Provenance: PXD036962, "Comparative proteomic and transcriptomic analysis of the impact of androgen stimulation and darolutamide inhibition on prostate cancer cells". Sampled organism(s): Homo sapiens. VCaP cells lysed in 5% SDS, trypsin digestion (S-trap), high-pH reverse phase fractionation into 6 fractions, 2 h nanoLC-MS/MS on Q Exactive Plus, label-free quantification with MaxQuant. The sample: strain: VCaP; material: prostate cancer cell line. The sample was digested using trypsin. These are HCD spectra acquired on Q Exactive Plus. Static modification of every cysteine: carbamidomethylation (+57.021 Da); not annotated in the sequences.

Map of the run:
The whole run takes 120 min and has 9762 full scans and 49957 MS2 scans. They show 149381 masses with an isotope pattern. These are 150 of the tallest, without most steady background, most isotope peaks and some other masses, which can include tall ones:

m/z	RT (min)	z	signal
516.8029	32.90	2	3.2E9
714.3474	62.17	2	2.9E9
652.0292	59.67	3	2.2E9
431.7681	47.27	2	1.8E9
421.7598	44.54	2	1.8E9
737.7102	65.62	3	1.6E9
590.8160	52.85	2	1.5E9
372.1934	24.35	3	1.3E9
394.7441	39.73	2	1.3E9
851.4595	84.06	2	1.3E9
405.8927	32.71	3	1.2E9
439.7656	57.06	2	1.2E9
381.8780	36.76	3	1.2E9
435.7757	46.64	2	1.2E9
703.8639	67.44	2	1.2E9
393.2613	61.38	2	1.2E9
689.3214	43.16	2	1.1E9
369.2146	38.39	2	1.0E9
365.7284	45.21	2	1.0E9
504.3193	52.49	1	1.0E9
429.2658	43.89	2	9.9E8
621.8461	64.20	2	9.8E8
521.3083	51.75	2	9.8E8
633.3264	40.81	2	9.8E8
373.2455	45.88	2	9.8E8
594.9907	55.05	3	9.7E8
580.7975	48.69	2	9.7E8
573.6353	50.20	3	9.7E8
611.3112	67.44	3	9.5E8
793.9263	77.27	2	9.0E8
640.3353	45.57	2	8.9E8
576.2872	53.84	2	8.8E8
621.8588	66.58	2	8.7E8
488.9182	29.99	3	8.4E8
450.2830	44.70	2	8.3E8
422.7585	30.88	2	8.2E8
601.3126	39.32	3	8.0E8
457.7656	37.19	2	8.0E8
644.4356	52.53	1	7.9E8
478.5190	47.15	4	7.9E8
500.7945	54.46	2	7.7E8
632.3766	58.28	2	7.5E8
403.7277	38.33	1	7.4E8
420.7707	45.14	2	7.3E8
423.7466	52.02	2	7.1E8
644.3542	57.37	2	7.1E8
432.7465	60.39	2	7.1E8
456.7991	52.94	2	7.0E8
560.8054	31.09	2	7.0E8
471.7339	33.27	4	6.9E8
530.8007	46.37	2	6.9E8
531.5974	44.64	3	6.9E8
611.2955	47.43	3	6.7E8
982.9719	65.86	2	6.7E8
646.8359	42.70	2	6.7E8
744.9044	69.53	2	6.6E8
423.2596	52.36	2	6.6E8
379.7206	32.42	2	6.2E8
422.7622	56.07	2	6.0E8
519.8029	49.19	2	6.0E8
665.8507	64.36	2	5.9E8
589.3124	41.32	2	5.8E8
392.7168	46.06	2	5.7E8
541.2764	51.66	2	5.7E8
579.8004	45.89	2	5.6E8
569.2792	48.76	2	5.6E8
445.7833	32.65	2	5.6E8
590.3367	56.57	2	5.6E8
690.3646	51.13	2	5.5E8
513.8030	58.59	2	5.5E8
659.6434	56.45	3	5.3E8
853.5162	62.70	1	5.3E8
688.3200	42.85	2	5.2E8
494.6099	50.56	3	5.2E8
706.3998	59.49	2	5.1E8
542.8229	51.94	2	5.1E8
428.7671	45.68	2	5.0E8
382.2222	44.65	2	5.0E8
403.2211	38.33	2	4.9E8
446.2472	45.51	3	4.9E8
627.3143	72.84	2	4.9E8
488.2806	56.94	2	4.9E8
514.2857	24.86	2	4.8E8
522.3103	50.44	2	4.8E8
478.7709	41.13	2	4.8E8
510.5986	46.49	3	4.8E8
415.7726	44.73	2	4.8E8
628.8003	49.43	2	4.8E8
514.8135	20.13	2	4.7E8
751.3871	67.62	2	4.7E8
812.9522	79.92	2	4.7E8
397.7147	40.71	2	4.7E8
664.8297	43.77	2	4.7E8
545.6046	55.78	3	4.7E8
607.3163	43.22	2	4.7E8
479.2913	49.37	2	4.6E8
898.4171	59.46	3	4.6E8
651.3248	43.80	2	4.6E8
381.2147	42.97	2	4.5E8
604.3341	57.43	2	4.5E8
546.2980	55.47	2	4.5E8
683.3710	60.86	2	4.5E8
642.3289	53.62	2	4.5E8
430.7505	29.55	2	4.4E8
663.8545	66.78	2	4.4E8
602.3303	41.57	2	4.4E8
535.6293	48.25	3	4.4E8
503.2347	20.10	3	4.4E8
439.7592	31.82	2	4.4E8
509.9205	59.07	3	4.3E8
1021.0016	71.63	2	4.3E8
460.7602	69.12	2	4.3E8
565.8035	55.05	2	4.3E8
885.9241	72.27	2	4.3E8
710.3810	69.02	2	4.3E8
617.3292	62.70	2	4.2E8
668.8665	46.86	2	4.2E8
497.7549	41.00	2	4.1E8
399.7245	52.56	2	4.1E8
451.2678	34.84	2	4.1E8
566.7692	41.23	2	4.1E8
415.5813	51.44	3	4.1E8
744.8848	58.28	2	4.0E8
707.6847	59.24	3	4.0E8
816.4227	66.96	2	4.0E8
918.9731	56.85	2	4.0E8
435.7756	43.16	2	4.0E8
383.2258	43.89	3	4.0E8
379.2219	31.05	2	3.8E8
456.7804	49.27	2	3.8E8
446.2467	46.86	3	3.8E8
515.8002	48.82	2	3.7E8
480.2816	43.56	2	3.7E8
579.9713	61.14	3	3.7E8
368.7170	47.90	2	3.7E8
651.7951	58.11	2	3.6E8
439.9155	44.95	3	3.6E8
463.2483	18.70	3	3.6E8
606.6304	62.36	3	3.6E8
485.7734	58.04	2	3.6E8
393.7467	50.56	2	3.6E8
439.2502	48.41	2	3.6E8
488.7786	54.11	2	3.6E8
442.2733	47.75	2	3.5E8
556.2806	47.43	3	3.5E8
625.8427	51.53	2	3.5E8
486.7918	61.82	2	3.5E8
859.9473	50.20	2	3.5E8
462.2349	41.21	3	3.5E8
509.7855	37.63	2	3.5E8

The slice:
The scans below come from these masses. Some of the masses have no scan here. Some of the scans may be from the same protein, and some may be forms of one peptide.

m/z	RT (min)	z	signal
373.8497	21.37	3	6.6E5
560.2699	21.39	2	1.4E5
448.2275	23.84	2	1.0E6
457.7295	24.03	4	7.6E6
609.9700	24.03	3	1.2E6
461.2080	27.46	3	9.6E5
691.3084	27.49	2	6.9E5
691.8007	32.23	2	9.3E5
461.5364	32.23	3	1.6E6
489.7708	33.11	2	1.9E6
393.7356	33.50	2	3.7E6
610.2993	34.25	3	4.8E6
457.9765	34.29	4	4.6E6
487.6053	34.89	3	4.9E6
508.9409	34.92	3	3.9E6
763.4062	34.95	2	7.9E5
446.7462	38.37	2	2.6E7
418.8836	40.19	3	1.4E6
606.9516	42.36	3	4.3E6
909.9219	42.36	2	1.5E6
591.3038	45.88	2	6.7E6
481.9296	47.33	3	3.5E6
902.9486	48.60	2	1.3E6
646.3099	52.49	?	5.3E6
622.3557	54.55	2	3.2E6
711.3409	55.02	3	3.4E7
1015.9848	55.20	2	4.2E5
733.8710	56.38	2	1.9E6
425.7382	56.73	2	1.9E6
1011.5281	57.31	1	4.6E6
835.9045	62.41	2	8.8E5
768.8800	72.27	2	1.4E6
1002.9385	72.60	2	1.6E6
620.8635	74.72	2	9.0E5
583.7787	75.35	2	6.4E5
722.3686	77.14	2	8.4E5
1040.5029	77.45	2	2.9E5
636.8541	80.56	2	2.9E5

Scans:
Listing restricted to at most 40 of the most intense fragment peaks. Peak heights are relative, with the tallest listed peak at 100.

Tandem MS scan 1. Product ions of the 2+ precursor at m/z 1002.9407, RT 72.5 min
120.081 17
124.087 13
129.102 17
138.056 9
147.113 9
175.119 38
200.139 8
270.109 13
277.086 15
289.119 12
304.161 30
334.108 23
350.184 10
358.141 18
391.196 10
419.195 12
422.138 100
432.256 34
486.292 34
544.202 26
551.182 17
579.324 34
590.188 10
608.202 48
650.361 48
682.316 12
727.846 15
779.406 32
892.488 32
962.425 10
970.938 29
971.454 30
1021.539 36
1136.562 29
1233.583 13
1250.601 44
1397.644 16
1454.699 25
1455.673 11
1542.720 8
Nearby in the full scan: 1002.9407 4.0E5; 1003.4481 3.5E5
Possible peptides:
  [-17.0265]-QYM[+15.9949]EGFNDELEAFKER	very strong, 99%
Marked peaks: 120.081 = imm. F, 175.119 = y(1), 277.086 = M[+15.9949]E internal, 304.161 = y(2), 334.108 = M[+15.9949]EG internal, 358.141 = b(3)-CH4SO, 422.138 = b(3), 432.256 = y(3), 544.202 = b(5)-CH4SO, 551.182 = b(4), 579.324 = y(4), 590.188 = b(5)-H2O, 608.202 = b(5), 650.361 = y(5), 727.846 = y(12)²⁺, 779.406 = y(6), 892.488 = y(7), 970.938 = p-CH4SO²⁺, 1021.539 = y(8), 1136.562 = y(9), 1233.583 = y(10)-NH3, 1250.601 = y(10), 1454.699 = y(12)

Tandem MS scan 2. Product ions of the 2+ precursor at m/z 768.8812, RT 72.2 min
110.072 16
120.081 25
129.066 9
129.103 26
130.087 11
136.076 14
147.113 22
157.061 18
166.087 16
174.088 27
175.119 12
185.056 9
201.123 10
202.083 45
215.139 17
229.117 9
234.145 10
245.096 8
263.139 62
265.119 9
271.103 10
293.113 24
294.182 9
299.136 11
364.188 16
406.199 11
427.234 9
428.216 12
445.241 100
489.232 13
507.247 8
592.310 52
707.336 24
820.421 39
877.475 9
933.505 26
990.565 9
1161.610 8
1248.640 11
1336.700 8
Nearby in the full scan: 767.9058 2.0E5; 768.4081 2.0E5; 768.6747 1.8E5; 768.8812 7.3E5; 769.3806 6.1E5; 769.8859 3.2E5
Possible peptides:
  NSSSDLLLDFPNSK	very strong, 99%
Marked peaks: 120.081 = imm. F, 129.103 = y(1)-H2O, 130.087 = y(1)-NH3, 147.113 = y(1), 174.088 = a(2), 185.056 = b(2)-NH3, 201.123 = DL-CO internal, 202.083 = b(2), 229.117 = DL internal, 234.145 = y(2), 271.103 = b(3)-H2O, 299.136 = PNS internal, 427.234 = y(4)-H2O, 428.216 = y(4)-NH3, 445.241 = y(4), 592.310 = y(5), 707.336 = y(6), 820.421 = y(7), 933.505 = y(8), 1161.610 = y(10), 1248.640 = y(11)

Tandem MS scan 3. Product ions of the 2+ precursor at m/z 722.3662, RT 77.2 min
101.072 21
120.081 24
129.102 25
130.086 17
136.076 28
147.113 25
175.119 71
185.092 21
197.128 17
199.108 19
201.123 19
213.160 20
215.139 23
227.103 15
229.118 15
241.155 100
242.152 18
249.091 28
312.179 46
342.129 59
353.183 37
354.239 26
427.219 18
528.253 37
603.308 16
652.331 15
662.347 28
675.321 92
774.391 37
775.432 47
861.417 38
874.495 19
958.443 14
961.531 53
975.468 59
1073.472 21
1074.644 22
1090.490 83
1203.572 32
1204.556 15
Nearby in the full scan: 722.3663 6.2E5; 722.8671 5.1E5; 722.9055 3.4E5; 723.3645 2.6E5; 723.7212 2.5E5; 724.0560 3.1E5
Possible peptides:
  [+27.9949]-IVLDNSVFSEHR	strong, 90%
Marked peaks: 120.081 = imm. F, 175.119 = y(1), 201.123 = LD-CO internal, 213.160 = a(2), 229.118 = LD internal, 241.155 = b(2), 312.179 = y(2), 354.239 = b(3), 528.253 = y(4), 652.331 = b(6)-H2O, 675.321 = y(5), 774.391 = y(6), 861.417 = y(7), 958.443 = y(8)-NH3, 975.468 = y(8), 1073.472 = y(9)-NH3, 1090.490 = y(9), 1203.572 = y(10)

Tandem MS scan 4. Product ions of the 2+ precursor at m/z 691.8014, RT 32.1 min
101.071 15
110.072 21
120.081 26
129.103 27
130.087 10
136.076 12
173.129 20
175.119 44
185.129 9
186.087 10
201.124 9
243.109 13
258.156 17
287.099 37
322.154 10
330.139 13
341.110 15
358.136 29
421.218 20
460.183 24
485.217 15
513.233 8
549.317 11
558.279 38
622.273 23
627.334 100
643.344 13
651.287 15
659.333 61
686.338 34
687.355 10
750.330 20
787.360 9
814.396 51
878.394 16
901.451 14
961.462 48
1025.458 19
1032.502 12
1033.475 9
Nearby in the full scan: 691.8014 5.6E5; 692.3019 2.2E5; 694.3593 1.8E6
Possible peptides:
  N[+0.9840]GNAFQQHYM[+15.9949]R	strong, 85%
  NGN[+0.9840]AFQQHYM[+15.9949]R	very weak, 10%
Too few site-determining ions to place the modification firmly.
Marked peaks, assuming the first: 101.071 = imm. Q, 110.072 = imm. H, 120.081 = imm. F, 136.076 = imm. Y, 175.119 = y(1), 243.109 = GNA internal, 258.156 = y(2)-CH4SO, 287.099 = b(3), 322.154 = y(2), 330.139 = a(4), 341.110 = b(4)-NH3, 358.136 = b(4), 421.218 = y(3)-CH4SO, 485.217 = y(3), 513.233 = y(7)²⁺, 558.279 = y(4)-CH4SO, 622.273 = y(4), 686.338 = y(5)-CH4SO, 750.330 = y(5), 814.396 = y(6)-CH4SO, 878.394 = y(6), 961.462 = y(7)-CH4SO, 1025.458 = y(7), 1032.502 = y(8)-CH4SO

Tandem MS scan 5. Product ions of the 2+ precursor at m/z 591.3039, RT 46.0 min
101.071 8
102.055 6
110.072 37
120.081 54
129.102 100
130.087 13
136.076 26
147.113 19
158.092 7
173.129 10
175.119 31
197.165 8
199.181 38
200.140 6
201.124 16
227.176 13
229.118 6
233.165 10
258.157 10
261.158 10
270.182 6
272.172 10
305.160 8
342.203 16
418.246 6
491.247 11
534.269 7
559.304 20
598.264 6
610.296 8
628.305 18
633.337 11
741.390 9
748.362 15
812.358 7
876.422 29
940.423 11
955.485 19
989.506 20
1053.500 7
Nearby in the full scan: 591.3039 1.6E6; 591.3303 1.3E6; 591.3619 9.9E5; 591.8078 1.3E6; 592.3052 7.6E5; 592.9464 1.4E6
Possible peptides:
  KLQDVFEM[+15.9949]R	very strong, 99%
Marked peaks: 101.071 = imm. Q, 102.055 = imm. E, 120.081 = imm. F, 158.092 = y(1)-NH3, 175.119 = y(1), 258.157 = y(2)-CH4SO, 534.269 = y(4)-CH4SO, 559.304 = p-CH4SO²⁺, 598.264 = y(4), 633.337 = y(5)-CH4SO, 748.362 = y(6)-CH4SO, 812.358 = y(6), 876.422 = y(7)-CH4SO, 940.423 = y(7), 989.506 = y(8)-CH4SO, 1053.500 = y(8)

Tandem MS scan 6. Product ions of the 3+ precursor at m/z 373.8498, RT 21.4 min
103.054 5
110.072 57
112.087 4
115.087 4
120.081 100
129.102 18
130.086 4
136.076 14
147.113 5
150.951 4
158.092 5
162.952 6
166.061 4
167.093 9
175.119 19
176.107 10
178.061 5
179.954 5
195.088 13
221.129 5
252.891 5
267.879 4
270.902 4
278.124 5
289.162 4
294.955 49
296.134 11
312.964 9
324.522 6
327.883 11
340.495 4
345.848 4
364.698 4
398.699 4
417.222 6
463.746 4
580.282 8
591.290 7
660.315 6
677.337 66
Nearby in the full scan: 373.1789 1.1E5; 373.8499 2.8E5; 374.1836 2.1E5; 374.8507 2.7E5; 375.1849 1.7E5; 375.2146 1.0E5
Possible peptides:
  FTGHPYQNR	very strong, 99%
Marked peaks: 110.072 = imm. H, 112.087 = imm. R-NH3, 120.081 = imm. F, 136.076 = imm. Y, 158.092 = y(1)-NH3, 167.093 = GH-CO internal, 175.119 = y(1), 195.088 = GH internal, 221.129 = a(2), 278.124 = TGH-H2O internal, 289.162 = y(2), 296.134 = TGH internal, 417.222 = y(3), 580.282 = y(4), 660.315 = y(5)-NH3, 677.337 = y(5)

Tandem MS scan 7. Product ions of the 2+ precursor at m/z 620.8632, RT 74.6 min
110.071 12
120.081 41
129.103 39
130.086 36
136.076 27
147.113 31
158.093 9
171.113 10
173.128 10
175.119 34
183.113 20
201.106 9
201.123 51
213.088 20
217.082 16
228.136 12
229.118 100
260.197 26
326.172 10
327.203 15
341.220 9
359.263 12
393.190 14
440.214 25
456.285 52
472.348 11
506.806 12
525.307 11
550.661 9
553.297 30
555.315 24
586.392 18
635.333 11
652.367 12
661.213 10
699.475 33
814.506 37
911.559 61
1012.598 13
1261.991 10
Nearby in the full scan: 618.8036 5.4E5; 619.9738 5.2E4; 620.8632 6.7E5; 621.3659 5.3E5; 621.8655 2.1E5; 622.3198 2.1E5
Possible peptides:
  LDTPDINIVLK	very strong, 99%
Marked peaks: 129.103 = y(1)-H2O, 130.086 = y(1)-NH3, 147.113 = y(1), 201.123 = a(2), 213.088 = PD internal, 217.082 = DT internal, 228.136 = IN internal, 229.118 = b(2), 260.197 = y(2), 326.172 = PDI internal, 327.203 = NIV internal, 341.220 = INI internal, 359.263 = y(3), 440.214 = PDIN internal, 456.285 = y(8)²⁺, 472.348 = y(4), 506.806 = y(9)²⁺, 553.297 = PDINI internal, 555.315 = y(10)-H2O²⁺, 586.392 = y(5), 652.367 = PDINIV internal, 699.475 = y(6), 814.506 = y(7), 911.559 = y(8), 1012.598 = y(9)

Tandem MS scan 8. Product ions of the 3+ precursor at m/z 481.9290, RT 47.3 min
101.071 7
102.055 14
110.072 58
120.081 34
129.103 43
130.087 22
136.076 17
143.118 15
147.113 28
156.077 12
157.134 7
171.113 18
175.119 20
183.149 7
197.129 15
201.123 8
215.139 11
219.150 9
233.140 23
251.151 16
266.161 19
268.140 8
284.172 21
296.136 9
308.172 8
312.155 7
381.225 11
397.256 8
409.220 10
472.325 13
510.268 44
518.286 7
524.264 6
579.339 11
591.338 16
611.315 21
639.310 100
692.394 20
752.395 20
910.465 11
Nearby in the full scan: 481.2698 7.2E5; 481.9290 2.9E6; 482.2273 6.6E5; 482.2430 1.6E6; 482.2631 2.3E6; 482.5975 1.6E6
Possible peptides:
  [-17.0265]-QRLEEITGHLHK	very strong, 99%
Marked peaks: 101.071 = imm. Q, 102.055 = imm. E, 110.072 = imm. H, 129.103 = y(1)-H2O, 130.087 = y(1)-NH3, 147.113 = y(1), 197.129 = IT-H2O internal, 215.139 = IT internal, 251.151 = HL internal, 266.161 = y(2)-H2O, 268.140 = b(2), 284.172 = y(2), 296.136 = TGH internal, 308.172 = GHL internal, 381.225 = b(3), 397.256 = y(3), 409.220 = ITGH internal, 510.268 = b(4), 524.264 = b(9)²⁺, 591.338 = y(5), 611.315 = a(5), 639.310 = b(5), 752.395 = b(6), 910.465 = b(8)

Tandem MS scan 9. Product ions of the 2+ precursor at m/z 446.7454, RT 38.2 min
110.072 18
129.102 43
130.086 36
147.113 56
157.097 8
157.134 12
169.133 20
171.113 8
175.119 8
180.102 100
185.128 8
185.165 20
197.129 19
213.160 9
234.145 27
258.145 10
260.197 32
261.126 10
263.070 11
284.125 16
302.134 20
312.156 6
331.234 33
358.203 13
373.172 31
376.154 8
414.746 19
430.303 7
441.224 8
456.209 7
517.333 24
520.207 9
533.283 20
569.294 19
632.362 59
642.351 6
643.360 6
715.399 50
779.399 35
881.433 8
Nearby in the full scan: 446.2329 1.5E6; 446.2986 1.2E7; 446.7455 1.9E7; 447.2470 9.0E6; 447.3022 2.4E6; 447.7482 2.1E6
Possible peptides:
  LM[+15.9949]DSVALK	very strong, 99%
Marked peaks: 129.102 = y(1)-H2O, 130.086 = y(1)-NH3, 147.113 = y(1), 197.129 = b(2)-CH4SO, 258.145 = SVA internal, 260.197 = y(2), 261.126 = b(2), 284.125 = DSV-H2O internal, 302.134 = DSV internal, 312.156 = b(3)-CH4SO, 331.234 = y(3), 373.172 = DSVA internal, 376.154 = b(3), 414.746 = p-CH4SO²⁺, 430.303 = y(4), 517.333 = y(5), 569.294 = b(6)-CH4SO, 632.362 = y(6), 715.399 = y(7)-CH4SO, 779.399 = y(7)

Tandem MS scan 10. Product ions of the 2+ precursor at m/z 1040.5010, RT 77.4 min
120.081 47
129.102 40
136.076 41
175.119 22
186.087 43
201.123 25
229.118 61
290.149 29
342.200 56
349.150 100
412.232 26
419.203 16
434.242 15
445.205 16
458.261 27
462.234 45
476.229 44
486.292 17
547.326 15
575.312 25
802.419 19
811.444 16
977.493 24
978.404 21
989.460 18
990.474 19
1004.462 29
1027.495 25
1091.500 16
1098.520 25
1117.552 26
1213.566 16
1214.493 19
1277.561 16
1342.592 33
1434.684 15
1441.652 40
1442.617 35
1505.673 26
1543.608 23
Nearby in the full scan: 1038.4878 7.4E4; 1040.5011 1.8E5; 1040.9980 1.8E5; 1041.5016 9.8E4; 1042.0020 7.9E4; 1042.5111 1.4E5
Possible peptides:
  ANYLIVEDAICNEVGPM[+15.9949]R	very strong, 99%
Marked peaks: 136.076 = imm. Y, 175.119 = y(1), 186.087 = b(2), 342.200 = IVE internal, 349.150 = b(3), 412.232 = y(4)-CH4SO, 419.203 = y(3), 434.242 = a(4), 445.205 = b(4)-NH3, 462.234 = b(4), 476.229 = y(4), 547.326 = a(5), 575.312 = b(5), 978.404 = y(8), 1027.495 = y(9)-CH4SO, 1091.500 = y(9), 1213.566 = y(11)-CH4SO, 1277.561 = y(11), 1505.673 = b(13)

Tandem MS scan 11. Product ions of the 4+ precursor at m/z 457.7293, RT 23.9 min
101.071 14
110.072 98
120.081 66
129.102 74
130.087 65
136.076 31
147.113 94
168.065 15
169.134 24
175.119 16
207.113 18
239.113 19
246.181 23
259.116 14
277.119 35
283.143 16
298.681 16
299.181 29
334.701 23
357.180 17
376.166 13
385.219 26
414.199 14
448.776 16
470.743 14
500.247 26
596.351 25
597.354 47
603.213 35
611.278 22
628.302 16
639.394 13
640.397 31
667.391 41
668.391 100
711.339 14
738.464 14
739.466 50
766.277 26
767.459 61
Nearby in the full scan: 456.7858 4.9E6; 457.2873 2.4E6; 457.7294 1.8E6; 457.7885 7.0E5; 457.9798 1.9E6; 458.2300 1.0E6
Possible peptides:
  NPVHNGHALLM[+15.9949]QDTHK	strong, 90%
Marked peaks: 101.071 = imm. Q, 110.072 = imm. H, 129.102 = y(1)-H2O, 130.087 = y(1)-NH3, 147.113 = y(1), 259.116 = y(6)³⁺, 385.219 = y(3), 414.199 = b(8)²⁺, 470.743 = b(9)²⁺, 500.247 = y(4), 611.278 = y(5)-NH3, 628.302 = y(5), 711.339 = y(6)-CH4SO

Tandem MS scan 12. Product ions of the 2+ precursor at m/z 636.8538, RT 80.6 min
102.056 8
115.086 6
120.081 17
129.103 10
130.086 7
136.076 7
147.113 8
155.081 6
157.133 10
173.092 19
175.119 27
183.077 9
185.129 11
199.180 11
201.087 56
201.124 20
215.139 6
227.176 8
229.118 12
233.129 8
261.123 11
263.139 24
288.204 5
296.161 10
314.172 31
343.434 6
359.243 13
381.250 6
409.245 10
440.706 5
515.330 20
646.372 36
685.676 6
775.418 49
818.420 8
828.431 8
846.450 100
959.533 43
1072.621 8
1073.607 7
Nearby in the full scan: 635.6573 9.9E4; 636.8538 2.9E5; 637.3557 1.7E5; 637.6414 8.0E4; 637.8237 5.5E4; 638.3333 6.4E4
Possible peptides:
  EALLAEMGVAIR	very strong, 99%
Marked peaks: 102.056 = a(1), 157.133 = AL-CO internal, 173.092 = a(2), 175.119 = y(1), 183.077 = b(2)-H2O, 185.129 = AL internal, 199.180 = LL-CO internal, 201.087 = b(2), 227.176 = LL internal, 288.204 = y(2), 296.161 = b(3)-H2O, 314.172 = b(3), 359.243 = y(3), 409.245 = b(4)-H2O, 515.330 = y(5), 646.372 = y(6), 775.418 = y(7), 846.450 = y(8), 959.533 = y(9), 1072.621 = y(10)

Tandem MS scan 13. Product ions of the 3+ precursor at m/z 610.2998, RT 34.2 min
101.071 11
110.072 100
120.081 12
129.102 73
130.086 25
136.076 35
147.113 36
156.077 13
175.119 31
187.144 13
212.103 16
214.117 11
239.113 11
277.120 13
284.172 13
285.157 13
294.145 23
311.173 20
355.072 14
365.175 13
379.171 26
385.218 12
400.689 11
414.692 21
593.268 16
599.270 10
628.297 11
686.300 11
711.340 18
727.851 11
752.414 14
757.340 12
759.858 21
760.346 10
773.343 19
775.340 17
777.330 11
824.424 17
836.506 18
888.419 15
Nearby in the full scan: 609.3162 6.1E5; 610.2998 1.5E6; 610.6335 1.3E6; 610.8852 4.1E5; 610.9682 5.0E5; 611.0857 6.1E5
Compared with scan 11, the neutral mass is about 0.99 Da heavier. The peaks in common include scan 11's y(1), y(3) and y(5). Moved by the same mass, divided by the ion's charge: scan 11's b(8)²⁺ to 414.692.
Possible peptides:
  NPVHN[+0.9840]GHALLM[+15.9949]QDTHK	strong, 95%
Marked peaks: 101.071 = imm. Q, 110.072 = imm. H, 129.102 = y(1)-H2O, 130.086 = y(1)-NH3, 147.113 = y(1), 212.103 = b(2), 239.113 = TH internal, 284.172 = y(2), 294.145 = b(3)-NH3, 311.173 = b(3), 379.171 = b(7)²⁺, 385.218 = y(3), 414.692 = b(8)²⁺, 628.297 = y(5), 711.340 = y(6)-CH4SO, 757.340 = b(7), 759.858 = y(13)²⁺, 775.340 = y(6), 824.424 = y(7)-CH4SO, 888.419 = y(7)

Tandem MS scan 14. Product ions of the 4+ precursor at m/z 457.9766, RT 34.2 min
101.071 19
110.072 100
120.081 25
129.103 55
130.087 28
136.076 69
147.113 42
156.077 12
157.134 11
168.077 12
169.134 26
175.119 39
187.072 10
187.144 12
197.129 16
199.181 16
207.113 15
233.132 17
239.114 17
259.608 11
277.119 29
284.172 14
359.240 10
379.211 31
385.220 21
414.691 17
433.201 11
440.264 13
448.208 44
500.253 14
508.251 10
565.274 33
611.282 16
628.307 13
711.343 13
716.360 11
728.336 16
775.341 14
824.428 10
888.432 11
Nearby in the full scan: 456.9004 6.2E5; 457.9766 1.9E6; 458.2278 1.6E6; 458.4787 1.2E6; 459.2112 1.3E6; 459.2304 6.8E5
The same neutral mass as scan 13, at another charge and at about the same time. Shared peaks include scan 13's b(8)²⁺, y(1), y(2), y(3), y(5), y(6) and y(7).
Possible peptides:
  NPVHN[+0.9840]GHALLM[+15.9949]QDTHK	moderate, 70%
  N[+0.9840]PVHNGHALLM[+15.9949]QDTHK	very weak, 15%
Too few site-determining ions to place the modification firmly.
Marked peaks, assuming the first: 101.071 = imm. Q, 110.072 = imm. H, 129.103 = y(1)-H2O, 130.087 = y(1)-NH3, 147.113 = y(1), 284.172 = y(2), 379.211 = GHAL internal, 385.220 = y(3), 414.691 = b(8)²⁺, 500.253 = y(4), 611.282 = y(5)-NH3, 628.307 = y(5), 711.343 = y(6)-CH4SO, 775.341 = y(6), 824.428 = y(7)-CH4SO, 888.432 = y(7)

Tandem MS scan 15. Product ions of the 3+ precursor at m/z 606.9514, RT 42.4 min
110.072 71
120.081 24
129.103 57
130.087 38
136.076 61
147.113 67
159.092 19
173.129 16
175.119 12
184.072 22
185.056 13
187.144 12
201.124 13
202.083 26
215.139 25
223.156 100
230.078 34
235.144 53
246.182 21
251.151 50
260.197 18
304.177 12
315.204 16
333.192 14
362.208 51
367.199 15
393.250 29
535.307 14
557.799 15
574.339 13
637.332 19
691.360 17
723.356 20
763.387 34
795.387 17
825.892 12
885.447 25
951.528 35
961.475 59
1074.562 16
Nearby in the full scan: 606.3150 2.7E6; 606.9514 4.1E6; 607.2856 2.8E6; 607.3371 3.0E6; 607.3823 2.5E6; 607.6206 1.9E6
Possible peptides:
  NDGSAERPYFM[+15.9949]SSTLK	strong, 90%
Marked peaks: 120.081 = imm. F, 129.103 = y(1)-H2O, 130.087 = y(1)-NH3, 136.076 = imm. Y, 147.113 = y(1), 202.083 = a(2), 230.078 = b(2), 260.197 = y(2), 535.307 = y(5), 691.360 = y(12)-CH4SO²⁺, 723.356 = y(12)²⁺, 763.387 = y(14)-CH4SO²⁺, 795.387 = y(14)²⁺

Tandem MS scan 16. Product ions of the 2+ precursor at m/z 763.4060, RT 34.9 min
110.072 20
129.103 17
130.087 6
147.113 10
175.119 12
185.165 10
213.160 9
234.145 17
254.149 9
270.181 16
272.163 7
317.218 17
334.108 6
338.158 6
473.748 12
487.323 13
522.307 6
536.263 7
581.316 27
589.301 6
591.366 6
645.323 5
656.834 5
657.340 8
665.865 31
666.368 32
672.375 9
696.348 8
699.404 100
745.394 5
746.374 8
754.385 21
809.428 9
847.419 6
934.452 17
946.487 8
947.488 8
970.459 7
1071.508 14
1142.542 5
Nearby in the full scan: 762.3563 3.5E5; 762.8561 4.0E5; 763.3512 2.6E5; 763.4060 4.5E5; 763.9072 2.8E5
Possible peptides:
  VLGLAHSTTGPQESK with an M+1 precursor	very strong, 99%
Marked peaks: 110.072 = imm. H, 129.103 = y(1)-H2O, 130.087 = y(1)-NH3, 147.113 = y(1), 185.165 = a(2), 213.160 = b(2), 234.145 = y(2), 270.181 = b(3), 536.263 = y(10)²⁺, 591.366 = b(6), 645.323 = y(6), 656.834 = y(13)²⁺, 657.340 = y(13)²⁺ M+1, 746.374 = y(7), 754.385 = p-NH3²⁺, 847.419 = y(8), 934.452 = y(9), 1071.508 = y(10), 1142.542 = y(11)

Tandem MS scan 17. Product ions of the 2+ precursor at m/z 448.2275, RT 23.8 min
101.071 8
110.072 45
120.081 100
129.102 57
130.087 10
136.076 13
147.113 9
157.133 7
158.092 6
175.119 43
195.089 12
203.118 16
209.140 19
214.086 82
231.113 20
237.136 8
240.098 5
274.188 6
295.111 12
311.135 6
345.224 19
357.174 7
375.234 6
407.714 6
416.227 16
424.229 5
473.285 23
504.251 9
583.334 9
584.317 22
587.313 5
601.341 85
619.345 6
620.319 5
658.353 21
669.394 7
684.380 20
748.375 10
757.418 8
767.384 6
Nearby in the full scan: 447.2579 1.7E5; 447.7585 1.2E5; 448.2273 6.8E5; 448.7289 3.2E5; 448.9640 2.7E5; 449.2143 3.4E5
Possible peptides:
  FM[+15.9949]QQAVR	very strong, 99%
Marked peaks: 101.071 = imm. Q, 120.081 = imm. F, 158.092 = y(1)-NH3, 175.119 = y(1), 231.113 = b(2)-CH4SO, 274.188 = y(2), 295.111 = b(2), 345.224 = y(3), 416.227 = p-CH4SO²⁺, 473.285 = y(4), 584.317 = y(5)-NH3, 601.341 = y(5), 684.380 = y(6)-CH4SO, 748.375 = y(6)

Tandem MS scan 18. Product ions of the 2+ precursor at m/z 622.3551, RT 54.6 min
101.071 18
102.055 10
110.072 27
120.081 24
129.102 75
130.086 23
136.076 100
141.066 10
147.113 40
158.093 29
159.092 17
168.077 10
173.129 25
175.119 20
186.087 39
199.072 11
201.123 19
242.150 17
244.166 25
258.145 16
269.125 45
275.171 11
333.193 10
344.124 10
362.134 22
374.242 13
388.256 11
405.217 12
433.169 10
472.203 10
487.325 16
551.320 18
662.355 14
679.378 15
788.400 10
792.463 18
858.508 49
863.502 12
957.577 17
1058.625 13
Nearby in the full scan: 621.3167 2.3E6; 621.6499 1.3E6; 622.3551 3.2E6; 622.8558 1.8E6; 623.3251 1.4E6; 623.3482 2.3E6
Possible peptides:
  NATVGQSVLNIK	very strong, 99%
Marked peaks: 101.071 = imm. Q, 129.102 = y(1)-H2O, 130.086 = y(1)-NH3, 147.113 = y(1), 158.093 = a(2), 168.077 = b(2)-H2O, 186.087 = b(2), 258.145 = TVG internal, 269.125 = b(3)-H2O, 374.242 = y(3), 487.325 = y(4), 858.508 = y(8), 957.577 = y(9), 1058.625 = y(10)

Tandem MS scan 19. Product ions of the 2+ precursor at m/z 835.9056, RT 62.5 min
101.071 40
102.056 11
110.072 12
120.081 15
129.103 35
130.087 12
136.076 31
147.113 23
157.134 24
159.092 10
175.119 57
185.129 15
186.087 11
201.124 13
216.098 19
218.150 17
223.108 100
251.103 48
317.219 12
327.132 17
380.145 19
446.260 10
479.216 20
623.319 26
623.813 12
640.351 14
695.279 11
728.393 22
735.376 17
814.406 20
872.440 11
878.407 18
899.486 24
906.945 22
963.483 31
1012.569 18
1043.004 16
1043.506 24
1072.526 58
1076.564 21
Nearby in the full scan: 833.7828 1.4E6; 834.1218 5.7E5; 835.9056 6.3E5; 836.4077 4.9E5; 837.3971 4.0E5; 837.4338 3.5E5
Possible peptides:
  SYESQIEVM[+15.9949]AAEVAK	very strong, 99%
Marked peaks: 101.071 = imm. Q, 102.056 = imm. E, 129.103 = y(1)-H2O, 130.087 = y(1)-NH3, 136.076 = imm. Y, 147.113 = y(1), 201.124 = y(2)-NH3, 218.150 = y(2), 223.108 = a(2), 251.103 = b(2), 317.219 = y(3), 380.145 = b(3), 446.260 = y(4), 735.376 = y(7), 899.486 = y(9)-CH4SO, 963.483 = y(9), 1012.569 = y(10)-CH4SO, 1076.564 = y(10)

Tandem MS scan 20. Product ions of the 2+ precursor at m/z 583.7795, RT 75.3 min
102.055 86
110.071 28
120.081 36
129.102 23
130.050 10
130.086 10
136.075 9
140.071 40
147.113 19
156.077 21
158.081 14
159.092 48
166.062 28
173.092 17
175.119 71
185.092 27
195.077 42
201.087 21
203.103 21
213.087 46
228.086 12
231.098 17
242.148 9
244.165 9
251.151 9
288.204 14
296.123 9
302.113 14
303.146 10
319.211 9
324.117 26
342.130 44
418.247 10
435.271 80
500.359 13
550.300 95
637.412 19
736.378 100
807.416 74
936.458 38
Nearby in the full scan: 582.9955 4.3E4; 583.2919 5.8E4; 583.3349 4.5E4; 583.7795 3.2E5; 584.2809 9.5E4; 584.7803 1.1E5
Possible peptides:
  ETEAWDFLR	very strong, 99%
Marked peaks: 102.055 = a(1), 120.081 = imm. F, 159.092 = imm. W, 173.092 = EA-CO internal, 175.119 = y(1), 201.087 = EA internal, 203.103 = a(2), 213.087 = b(2)-H2O, 231.098 = b(2), 288.204 = y(2), 302.113 = WD internal, 342.130 = b(3)-H2O, 418.247 = y(3)-NH3, 435.271 = y(3), 550.300 = y(4), 736.378 = y(5), 807.416 = y(6), 936.458 = y(7)

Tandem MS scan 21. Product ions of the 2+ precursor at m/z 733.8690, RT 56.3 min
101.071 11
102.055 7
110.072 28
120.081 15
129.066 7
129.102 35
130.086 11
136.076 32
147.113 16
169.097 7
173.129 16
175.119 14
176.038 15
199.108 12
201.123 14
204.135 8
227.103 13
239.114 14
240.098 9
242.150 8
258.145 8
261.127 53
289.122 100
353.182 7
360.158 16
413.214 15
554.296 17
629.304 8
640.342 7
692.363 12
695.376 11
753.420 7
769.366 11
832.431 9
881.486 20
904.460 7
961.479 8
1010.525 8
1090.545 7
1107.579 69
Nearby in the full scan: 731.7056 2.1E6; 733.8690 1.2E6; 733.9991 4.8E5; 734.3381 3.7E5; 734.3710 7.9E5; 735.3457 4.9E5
Possible peptides:
  [+27.9949]-M[+15.9949]LAPEGALNIHEK	strong, 90%
Marked peaks: 101.071 = GA-CO internal, 102.055 = imm. E, 110.072 = imm. H, 129.066 = GA internal, 129.102 = y(1)-H2O, 130.086 = y(1)-NH3, 147.113 = y(1), 169.097 = AP internal, 176.038 = b(1), 199.108 = PE-CO internal, 227.103 = PE internal, 242.150 = GAL internal, 258.145 = y(2)-H2O, 261.127 = a(2), 289.122 = b(2), 360.158 = b(3), 413.214 = y(3), 554.296 = y(10)²⁺, 640.342 = y(5), 753.420 = y(6), 881.486 = y(8), 1010.525 = y(9), 1090.545 = y(10)-NH3, 1107.579 = y(10)

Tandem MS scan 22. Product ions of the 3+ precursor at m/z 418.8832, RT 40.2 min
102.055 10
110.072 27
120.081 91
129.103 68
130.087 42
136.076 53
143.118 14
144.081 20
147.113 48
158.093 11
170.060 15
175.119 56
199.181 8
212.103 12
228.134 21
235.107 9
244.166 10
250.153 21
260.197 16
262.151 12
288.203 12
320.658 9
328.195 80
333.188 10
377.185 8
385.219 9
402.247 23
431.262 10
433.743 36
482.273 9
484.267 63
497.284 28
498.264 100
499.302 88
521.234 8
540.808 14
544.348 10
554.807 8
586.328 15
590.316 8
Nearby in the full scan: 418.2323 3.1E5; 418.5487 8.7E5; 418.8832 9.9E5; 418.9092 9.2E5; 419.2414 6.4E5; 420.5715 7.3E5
Possible peptides:
  YKNDFSPNLR with an M+1 precursor	very strong, 99%
Marked peaks: 120.081 = imm. F, 136.076 = imm. Y, 158.093 = y(1)-NH3, 175.119 = y(1), 250.153 = y(4)²⁺, 288.203 = y(2), 385.219 = y(3)-NH3, 402.247 = y(3), 482.273 = y(4)-NH3, 499.302 = y(4), 521.234 = b(4), 586.328 = y(5)

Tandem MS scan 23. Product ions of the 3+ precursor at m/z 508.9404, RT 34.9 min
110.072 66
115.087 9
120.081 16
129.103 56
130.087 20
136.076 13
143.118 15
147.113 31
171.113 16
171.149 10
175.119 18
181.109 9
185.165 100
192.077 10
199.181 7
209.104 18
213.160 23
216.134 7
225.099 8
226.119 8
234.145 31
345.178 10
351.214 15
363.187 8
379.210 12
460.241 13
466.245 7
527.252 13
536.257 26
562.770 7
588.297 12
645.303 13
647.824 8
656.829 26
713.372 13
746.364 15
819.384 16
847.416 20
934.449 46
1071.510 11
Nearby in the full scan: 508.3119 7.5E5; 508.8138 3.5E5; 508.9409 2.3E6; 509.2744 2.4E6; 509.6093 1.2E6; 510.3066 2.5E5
Possible peptides:
  VLGLAHSTTGPQESK	very strong, 99%
Marked peaks: 110.072 = imm. H, 129.103 = y(1)-H2O, 130.087 = y(1)-NH3, 143.118 = LG-CO internal, 147.113 = y(1), 171.113 = LG internal, 181.109 = AH-CO internal, 185.165 = a(2), 209.104 = AH internal, 213.160 = b(2), 216.134 = y(2)-H2O, 225.099 = HS internal, 226.119 = PQ internal, 234.145 = y(2), 345.178 = y(3)-H2O, 363.187 = y(3), 379.210 = GLAH internal, 527.252 = y(10)-H2O²⁺, 536.257 = y(10)²⁺, 562.770 = y(11)-H2O²⁺, 588.297 = y(5), 647.824 = y(13)-H2O²⁺, 656.829 = y(13)²⁺, 713.372 = y(14)²⁺, 746.364 = y(7), 847.416 = y(8), 934.449 = y(9), 1071.510 = y(10)

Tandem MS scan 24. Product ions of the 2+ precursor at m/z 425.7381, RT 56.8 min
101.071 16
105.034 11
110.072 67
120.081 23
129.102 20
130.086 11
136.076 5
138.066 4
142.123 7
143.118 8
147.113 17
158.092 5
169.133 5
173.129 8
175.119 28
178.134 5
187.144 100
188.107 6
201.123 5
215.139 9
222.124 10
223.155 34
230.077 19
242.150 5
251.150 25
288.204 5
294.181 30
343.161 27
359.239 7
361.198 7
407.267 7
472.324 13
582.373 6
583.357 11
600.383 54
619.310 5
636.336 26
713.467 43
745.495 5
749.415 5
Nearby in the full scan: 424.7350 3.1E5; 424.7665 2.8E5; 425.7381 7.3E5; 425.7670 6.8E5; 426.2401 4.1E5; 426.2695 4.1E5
Possible peptides:
  TINDIFK	very strong, 98%
Marked peaks: 120.081 = imm. F, 129.102 = y(1)-H2O, 130.086 = y(1)-NH3, 147.113 = y(1), 187.144 = a(2), 215.139 = b(2), 294.181 = y(2), 343.161 = IND internal, 407.267 = y(3), 619.310 = y(5)-NH3, 636.336 = y(5), 749.415 = y(6)

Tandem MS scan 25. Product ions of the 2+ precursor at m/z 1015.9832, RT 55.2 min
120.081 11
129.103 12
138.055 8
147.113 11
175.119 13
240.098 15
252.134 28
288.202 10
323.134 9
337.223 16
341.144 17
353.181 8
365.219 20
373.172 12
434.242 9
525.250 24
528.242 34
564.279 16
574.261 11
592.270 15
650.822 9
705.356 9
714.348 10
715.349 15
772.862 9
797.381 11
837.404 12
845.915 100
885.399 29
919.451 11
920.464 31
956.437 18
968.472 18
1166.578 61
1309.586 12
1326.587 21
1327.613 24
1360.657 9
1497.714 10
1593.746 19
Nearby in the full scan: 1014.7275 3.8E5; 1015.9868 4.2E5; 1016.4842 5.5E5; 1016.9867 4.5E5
Possible peptides:
  [-17.0265]-QQTPPGLCPLAGNSVHEDK	very strong, 99%
Marked peaks: 129.103 = y(1)-H2O, 147.113 = y(1), 240.098 = b(2), 252.134 = PPG internal, 323.134 = b(3)-H2O, 341.144 = b(3), 353.181 = TPPG internal, 365.219 = PPGL internal, 373.172 = y(3)-H2O, 525.250 = PPGLC internal, 528.242 = y(4), 564.279 = a(6), 574.261 = b(6)-H2O, 592.270 = b(6), 705.356 = b(7), 714.348 = y(6), 797.381 = y(15)²⁺, 837.404 = y(16)-NH3²⁺, 845.915 = y(16)²⁺, 885.399 = y(8), 956.437 = y(9), 1166.578 = y(11), 1309.586 = y(12)-NH3, 1326.587 = y(12), 1593.746 = y(15)

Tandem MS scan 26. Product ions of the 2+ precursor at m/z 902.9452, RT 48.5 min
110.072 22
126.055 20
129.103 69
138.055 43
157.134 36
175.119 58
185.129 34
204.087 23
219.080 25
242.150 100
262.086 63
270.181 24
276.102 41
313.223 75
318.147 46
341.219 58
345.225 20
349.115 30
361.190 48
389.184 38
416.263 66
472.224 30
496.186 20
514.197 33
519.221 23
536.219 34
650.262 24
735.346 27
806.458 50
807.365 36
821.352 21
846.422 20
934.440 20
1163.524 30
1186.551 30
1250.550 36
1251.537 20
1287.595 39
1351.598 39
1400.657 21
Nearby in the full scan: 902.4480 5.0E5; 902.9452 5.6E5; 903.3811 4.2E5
Possible peptides:
  AIGVLTSGGDAQGM[+15.9949]N[+0.9840]AAVR	very strong, 98%
Marked peaks: 157.134 = a(2), 175.119 = y(1), 185.129 = b(2), 242.150 = b(3), 270.181 = IGV internal, 313.223 = a(4), 341.219 = b(4), 345.225 = y(3), 416.263 = y(4), 735.346 = y(7), 934.440 = y(9), 1163.524 = y(12), 1186.551 = y(13)-CH4SO, 1250.550 = y(13), 1287.595 = y(14)-CH4SO, 1351.598 = y(14)

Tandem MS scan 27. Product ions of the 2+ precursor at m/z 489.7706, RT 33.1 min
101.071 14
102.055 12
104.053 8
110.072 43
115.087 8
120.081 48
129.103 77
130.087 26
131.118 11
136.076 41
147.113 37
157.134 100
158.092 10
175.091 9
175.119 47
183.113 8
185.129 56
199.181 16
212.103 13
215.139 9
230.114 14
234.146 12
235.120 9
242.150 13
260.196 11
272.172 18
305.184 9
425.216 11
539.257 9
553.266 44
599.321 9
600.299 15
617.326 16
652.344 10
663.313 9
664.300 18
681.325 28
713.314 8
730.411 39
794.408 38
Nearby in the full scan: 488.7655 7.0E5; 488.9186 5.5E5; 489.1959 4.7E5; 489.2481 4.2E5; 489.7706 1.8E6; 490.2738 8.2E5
Possible peptides:
  ALLQTM[+15.9949]ASK	very strong, 99%
Marked peaks: 101.071 = imm. Q, 104.053 = imm. M, 129.103 = y(1)-H2O, 130.087 = y(1)-NH3, 147.113 = y(1), 157.134 = a(2), 185.129 = b(2), 212.103 = QT-H2O internal, 230.114 = QT internal, 234.146 = y(2), 242.150 = LQ internal, 305.184 = y(3), 553.266 = y(5), 617.326 = y(6)-CH4SO, 663.313 = y(6)-H2O, 664.300 = y(6)-NH3, 681.325 = y(6), 730.411 = y(7)-CH4SO, 794.408 = y(7)

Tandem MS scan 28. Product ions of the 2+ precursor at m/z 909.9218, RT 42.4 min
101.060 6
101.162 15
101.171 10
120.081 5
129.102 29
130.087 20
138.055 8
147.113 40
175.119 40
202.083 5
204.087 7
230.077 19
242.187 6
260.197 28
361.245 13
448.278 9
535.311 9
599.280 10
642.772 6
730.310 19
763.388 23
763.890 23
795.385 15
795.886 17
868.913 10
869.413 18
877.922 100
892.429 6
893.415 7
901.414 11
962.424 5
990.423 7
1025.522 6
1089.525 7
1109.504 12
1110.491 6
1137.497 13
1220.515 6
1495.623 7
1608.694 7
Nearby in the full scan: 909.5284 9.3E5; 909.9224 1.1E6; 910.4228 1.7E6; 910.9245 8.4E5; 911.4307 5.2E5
Same neutral mass as scan 15, at another charge and at about the same time. Recurring here: that scan's b(2), y(1), y(2), y(5) and y(14)²⁺.
Possible peptides:
  NDGSAERPYFM[+15.9949]SSTLK	very strong, 99%
Marked peaks: 120.081 = imm. F, 129.102 = y(1)-H2O, 130.087 = y(1)-NH3, 147.113 = y(1), 202.083 = a(2), 230.077 = b(2), 242.187 = y(2)-H2O, 260.197 = y(2), 361.245 = y(3), 448.278 = y(4), 535.311 = y(5), 642.772 = b(11)²⁺, 730.310 = b(7), 763.388 = y(14)-CH4SO²⁺, 763.890 = y(14)-CH4SO²⁺ M+1, 795.385 = y(14)²⁺, 795.886 = y(14)²⁺ M+1, 877.922 = p-CH4SO²⁺, 901.414 = p-NH3²⁺, 990.423 = b(9), 1089.525 = y(9), 1109.504 = a(10), 1137.497 = b(10)

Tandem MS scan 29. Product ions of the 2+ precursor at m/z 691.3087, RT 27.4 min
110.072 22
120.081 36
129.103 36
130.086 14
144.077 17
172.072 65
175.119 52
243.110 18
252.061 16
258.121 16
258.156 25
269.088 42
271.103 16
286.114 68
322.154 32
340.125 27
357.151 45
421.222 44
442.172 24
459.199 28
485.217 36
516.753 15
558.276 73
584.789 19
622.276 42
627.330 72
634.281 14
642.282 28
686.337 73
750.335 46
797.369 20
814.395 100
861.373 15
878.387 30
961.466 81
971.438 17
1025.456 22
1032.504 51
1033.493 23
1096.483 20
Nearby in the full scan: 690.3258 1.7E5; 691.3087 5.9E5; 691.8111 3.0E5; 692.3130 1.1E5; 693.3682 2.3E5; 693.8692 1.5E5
Against scan 4, the neutral mass is about 0.99 Da lighter. Shared peaks include scan 4's y(1), y(2), y(3), y(4), y(5), y(6) and y(7). Shifted by that mass: scan 4's b(3) to 286.114, b(4) to 357.151.
Possible peptides:
  NGNAFQQHYM[+15.9949]R	very strong, 99%
Marked peaks: 110.072 = imm. H, 120.081 = imm. F, 144.077 = a(2), 172.072 = b(2), 175.119 = y(1), 243.110 = GNA internal, 258.121 = a(3), 258.156 = y(2)-CH4SO, 269.088 = b(3)-NH3, 286.114 = b(3), 322.154 = y(2), 340.125 = b(4)-NH3, 357.151 = b(4), 485.217 = y(3), 558.276 = y(4)-CH4SO, 622.276 = y(4), 634.281 = y(10)²⁺, 686.337 = y(5)-CH4SO, 750.335 = y(5), 814.395 = y(6)-CH4SO, 861.373 = y(6)-NH3, 878.387 = y(6), 961.466 = y(7)-CH4SO, 1025.456 = y(7), 1032.504 = y(8)-CH4SO

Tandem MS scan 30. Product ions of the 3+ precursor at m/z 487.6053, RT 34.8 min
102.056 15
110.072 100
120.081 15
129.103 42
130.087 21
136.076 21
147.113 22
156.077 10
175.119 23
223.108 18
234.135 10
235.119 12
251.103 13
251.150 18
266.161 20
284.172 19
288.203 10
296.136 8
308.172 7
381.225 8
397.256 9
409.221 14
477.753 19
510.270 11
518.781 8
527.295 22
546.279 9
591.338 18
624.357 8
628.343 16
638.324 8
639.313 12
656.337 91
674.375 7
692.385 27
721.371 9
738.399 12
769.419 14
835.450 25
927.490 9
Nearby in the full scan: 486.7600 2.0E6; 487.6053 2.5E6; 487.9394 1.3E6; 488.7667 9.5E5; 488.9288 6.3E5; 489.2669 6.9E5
Compared with scan 8, this peptide measures about 17.03 Da heavier. Recurring here: that scan's y(1), y(2), y(3) and y(5). Moved by the same mass: scan 8's b(4) to 527.295, b(5) to 656.337, b(6) to 769.419, b(8) to 927.490.
Possible peptides:
  QRLEEITGHLHK	very strong, 99%
Marked peaks: 102.056 = imm. E, 110.072 = imm. H, 129.103 = y(1)-H2O, 130.087 = y(1)-NH3, 147.113 = y(1), 251.150 = HL internal, 266.161 = y(2)-H2O, 284.172 = y(2), 296.136 = TGH internal, 308.172 = GHL internal, 381.225 = b(3)-NH3, 397.256 = y(3), 409.221 = ITGH internal, 510.270 = b(4)-NH3, 527.295 = b(4), 591.338 = y(5), 628.343 = a(5), 638.324 = b(5)-H2O, 639.313 = b(5)-NH3, 656.337 = b(5), 674.375 = y(6)-H2O, 692.385 = y(6), 769.419 = b(6), 927.490 = b(8)

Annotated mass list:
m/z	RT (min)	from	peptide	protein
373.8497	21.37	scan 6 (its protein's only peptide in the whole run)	FTGHPYQNR	TLX1 (rests on one peptide)
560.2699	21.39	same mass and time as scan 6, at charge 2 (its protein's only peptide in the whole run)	FTGHPYQNR	TLX1 (rests on one peptide)
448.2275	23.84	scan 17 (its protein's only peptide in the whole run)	FM[+15.9949]QQAVR	CDH4 (rests on one peptide)
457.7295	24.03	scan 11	NPVHNGHALLM[+15.9949]QDTHK	PAPSS1
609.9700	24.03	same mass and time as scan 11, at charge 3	NPVHNGHALLM[+15.9949]QDTHK	PAPSS1
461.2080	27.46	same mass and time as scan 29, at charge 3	NGNAFQQHYM[+15.9949]R	POGZ
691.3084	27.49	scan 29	NGNAFQQHYM[+15.9949]R	POGZ
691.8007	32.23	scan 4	N[+0.9840]GNAFQQHYM[+15.9949]R (site uncertain)	POGZ
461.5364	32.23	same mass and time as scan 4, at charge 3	N[+0.9840]GNAFQQHYM[+15.9949]R (site uncertain)	POGZ
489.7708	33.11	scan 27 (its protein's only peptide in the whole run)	ALLQTM[+15.9949]ASK	HEATR3 (rests on one peptide)
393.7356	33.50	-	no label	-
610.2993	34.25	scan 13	NPVHN[+0.9840]GHALLM[+15.9949]QDTHK	PAPSS1
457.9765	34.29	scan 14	NPVHN[+0.9840]GHALLM[+15.9949]QDTHK (site uncertain)	PAPSS1
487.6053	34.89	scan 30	QRLEEITGHLHK	MTHFR
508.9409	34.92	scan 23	VLGLAHSTTGPQESK	ARID5B
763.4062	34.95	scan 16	VLGLAHSTTGPQESK with an M+1 precursor	ARID5B
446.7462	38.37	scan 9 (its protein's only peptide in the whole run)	LM[+15.9949]DSVALK	CZIB (rests on one peptide)
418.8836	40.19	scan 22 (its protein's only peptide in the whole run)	YKNDFSPNLR with an M+1 precursor	PEX2 (rests on one peptide)
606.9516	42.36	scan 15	NDGSAERPYFM[+15.9949]SSTLK	SLC44A2
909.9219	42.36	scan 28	NDGSAERPYFM[+15.9949]SSTLK	SLC44A2
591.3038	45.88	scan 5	KLQDVFEM[+15.9949]R	BRD4 (or a close relative)
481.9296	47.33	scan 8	[-17.0265]-QRLEEITGHLHK	MTHFR
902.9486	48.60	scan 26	AIGVLTSGGDAQGM[+15.9949]N[+0.9840]AAVR	PFKP (or a close relative)
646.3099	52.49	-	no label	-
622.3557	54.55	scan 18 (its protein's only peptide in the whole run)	NATVGQSVLNIK	PEX2 (rests on one peptide)
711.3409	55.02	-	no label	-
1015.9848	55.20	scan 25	[-17.0265]-QQTPPGLCPLAGNSVHEDK	REXO2
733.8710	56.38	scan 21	[+27.9949]-M[+15.9949]LAPEGALNIHEK	PITPNA
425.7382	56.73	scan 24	TINDIFK	ARID5B
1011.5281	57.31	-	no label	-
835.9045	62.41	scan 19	SYESQIEVM[+15.9949]AAEVAK	SMC2
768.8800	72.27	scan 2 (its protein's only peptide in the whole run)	NSSSDLLLDFPNSK	MYSM1 (rests on one peptide)
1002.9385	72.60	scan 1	[-17.0265]-QYM[+15.9949]EGFNDELEAFKER	CDC37
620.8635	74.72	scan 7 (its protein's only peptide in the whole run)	LDTPDINIVLK	NKTR (rests on one peptide)
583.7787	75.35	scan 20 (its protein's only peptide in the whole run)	ETEAWDFLR	NSMCE3 (rests on one peptide)
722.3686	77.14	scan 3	[+27.9949]-IVLDNSVFSEHR	CLTC (or a close relative)
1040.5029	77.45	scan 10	ANYLIVEDAICNEVGPM[+15.9949]R	DPY19L4
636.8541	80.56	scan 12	EALLAEMGVAIR	KIF1B

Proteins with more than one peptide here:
- Scans 16, 23 and 24: 2 peptides of AT-rich interactive domain-containing protein 5B (ARID5B, Q14865). These scans cover residues 768-774 and 921-935 of its 1188 residues.
- Scans 18 and 22: 2 peptides of Peroxisome biogenesis factor 2 (PEX2, P28328). These scans cover residues 73-94 of its 305 residues.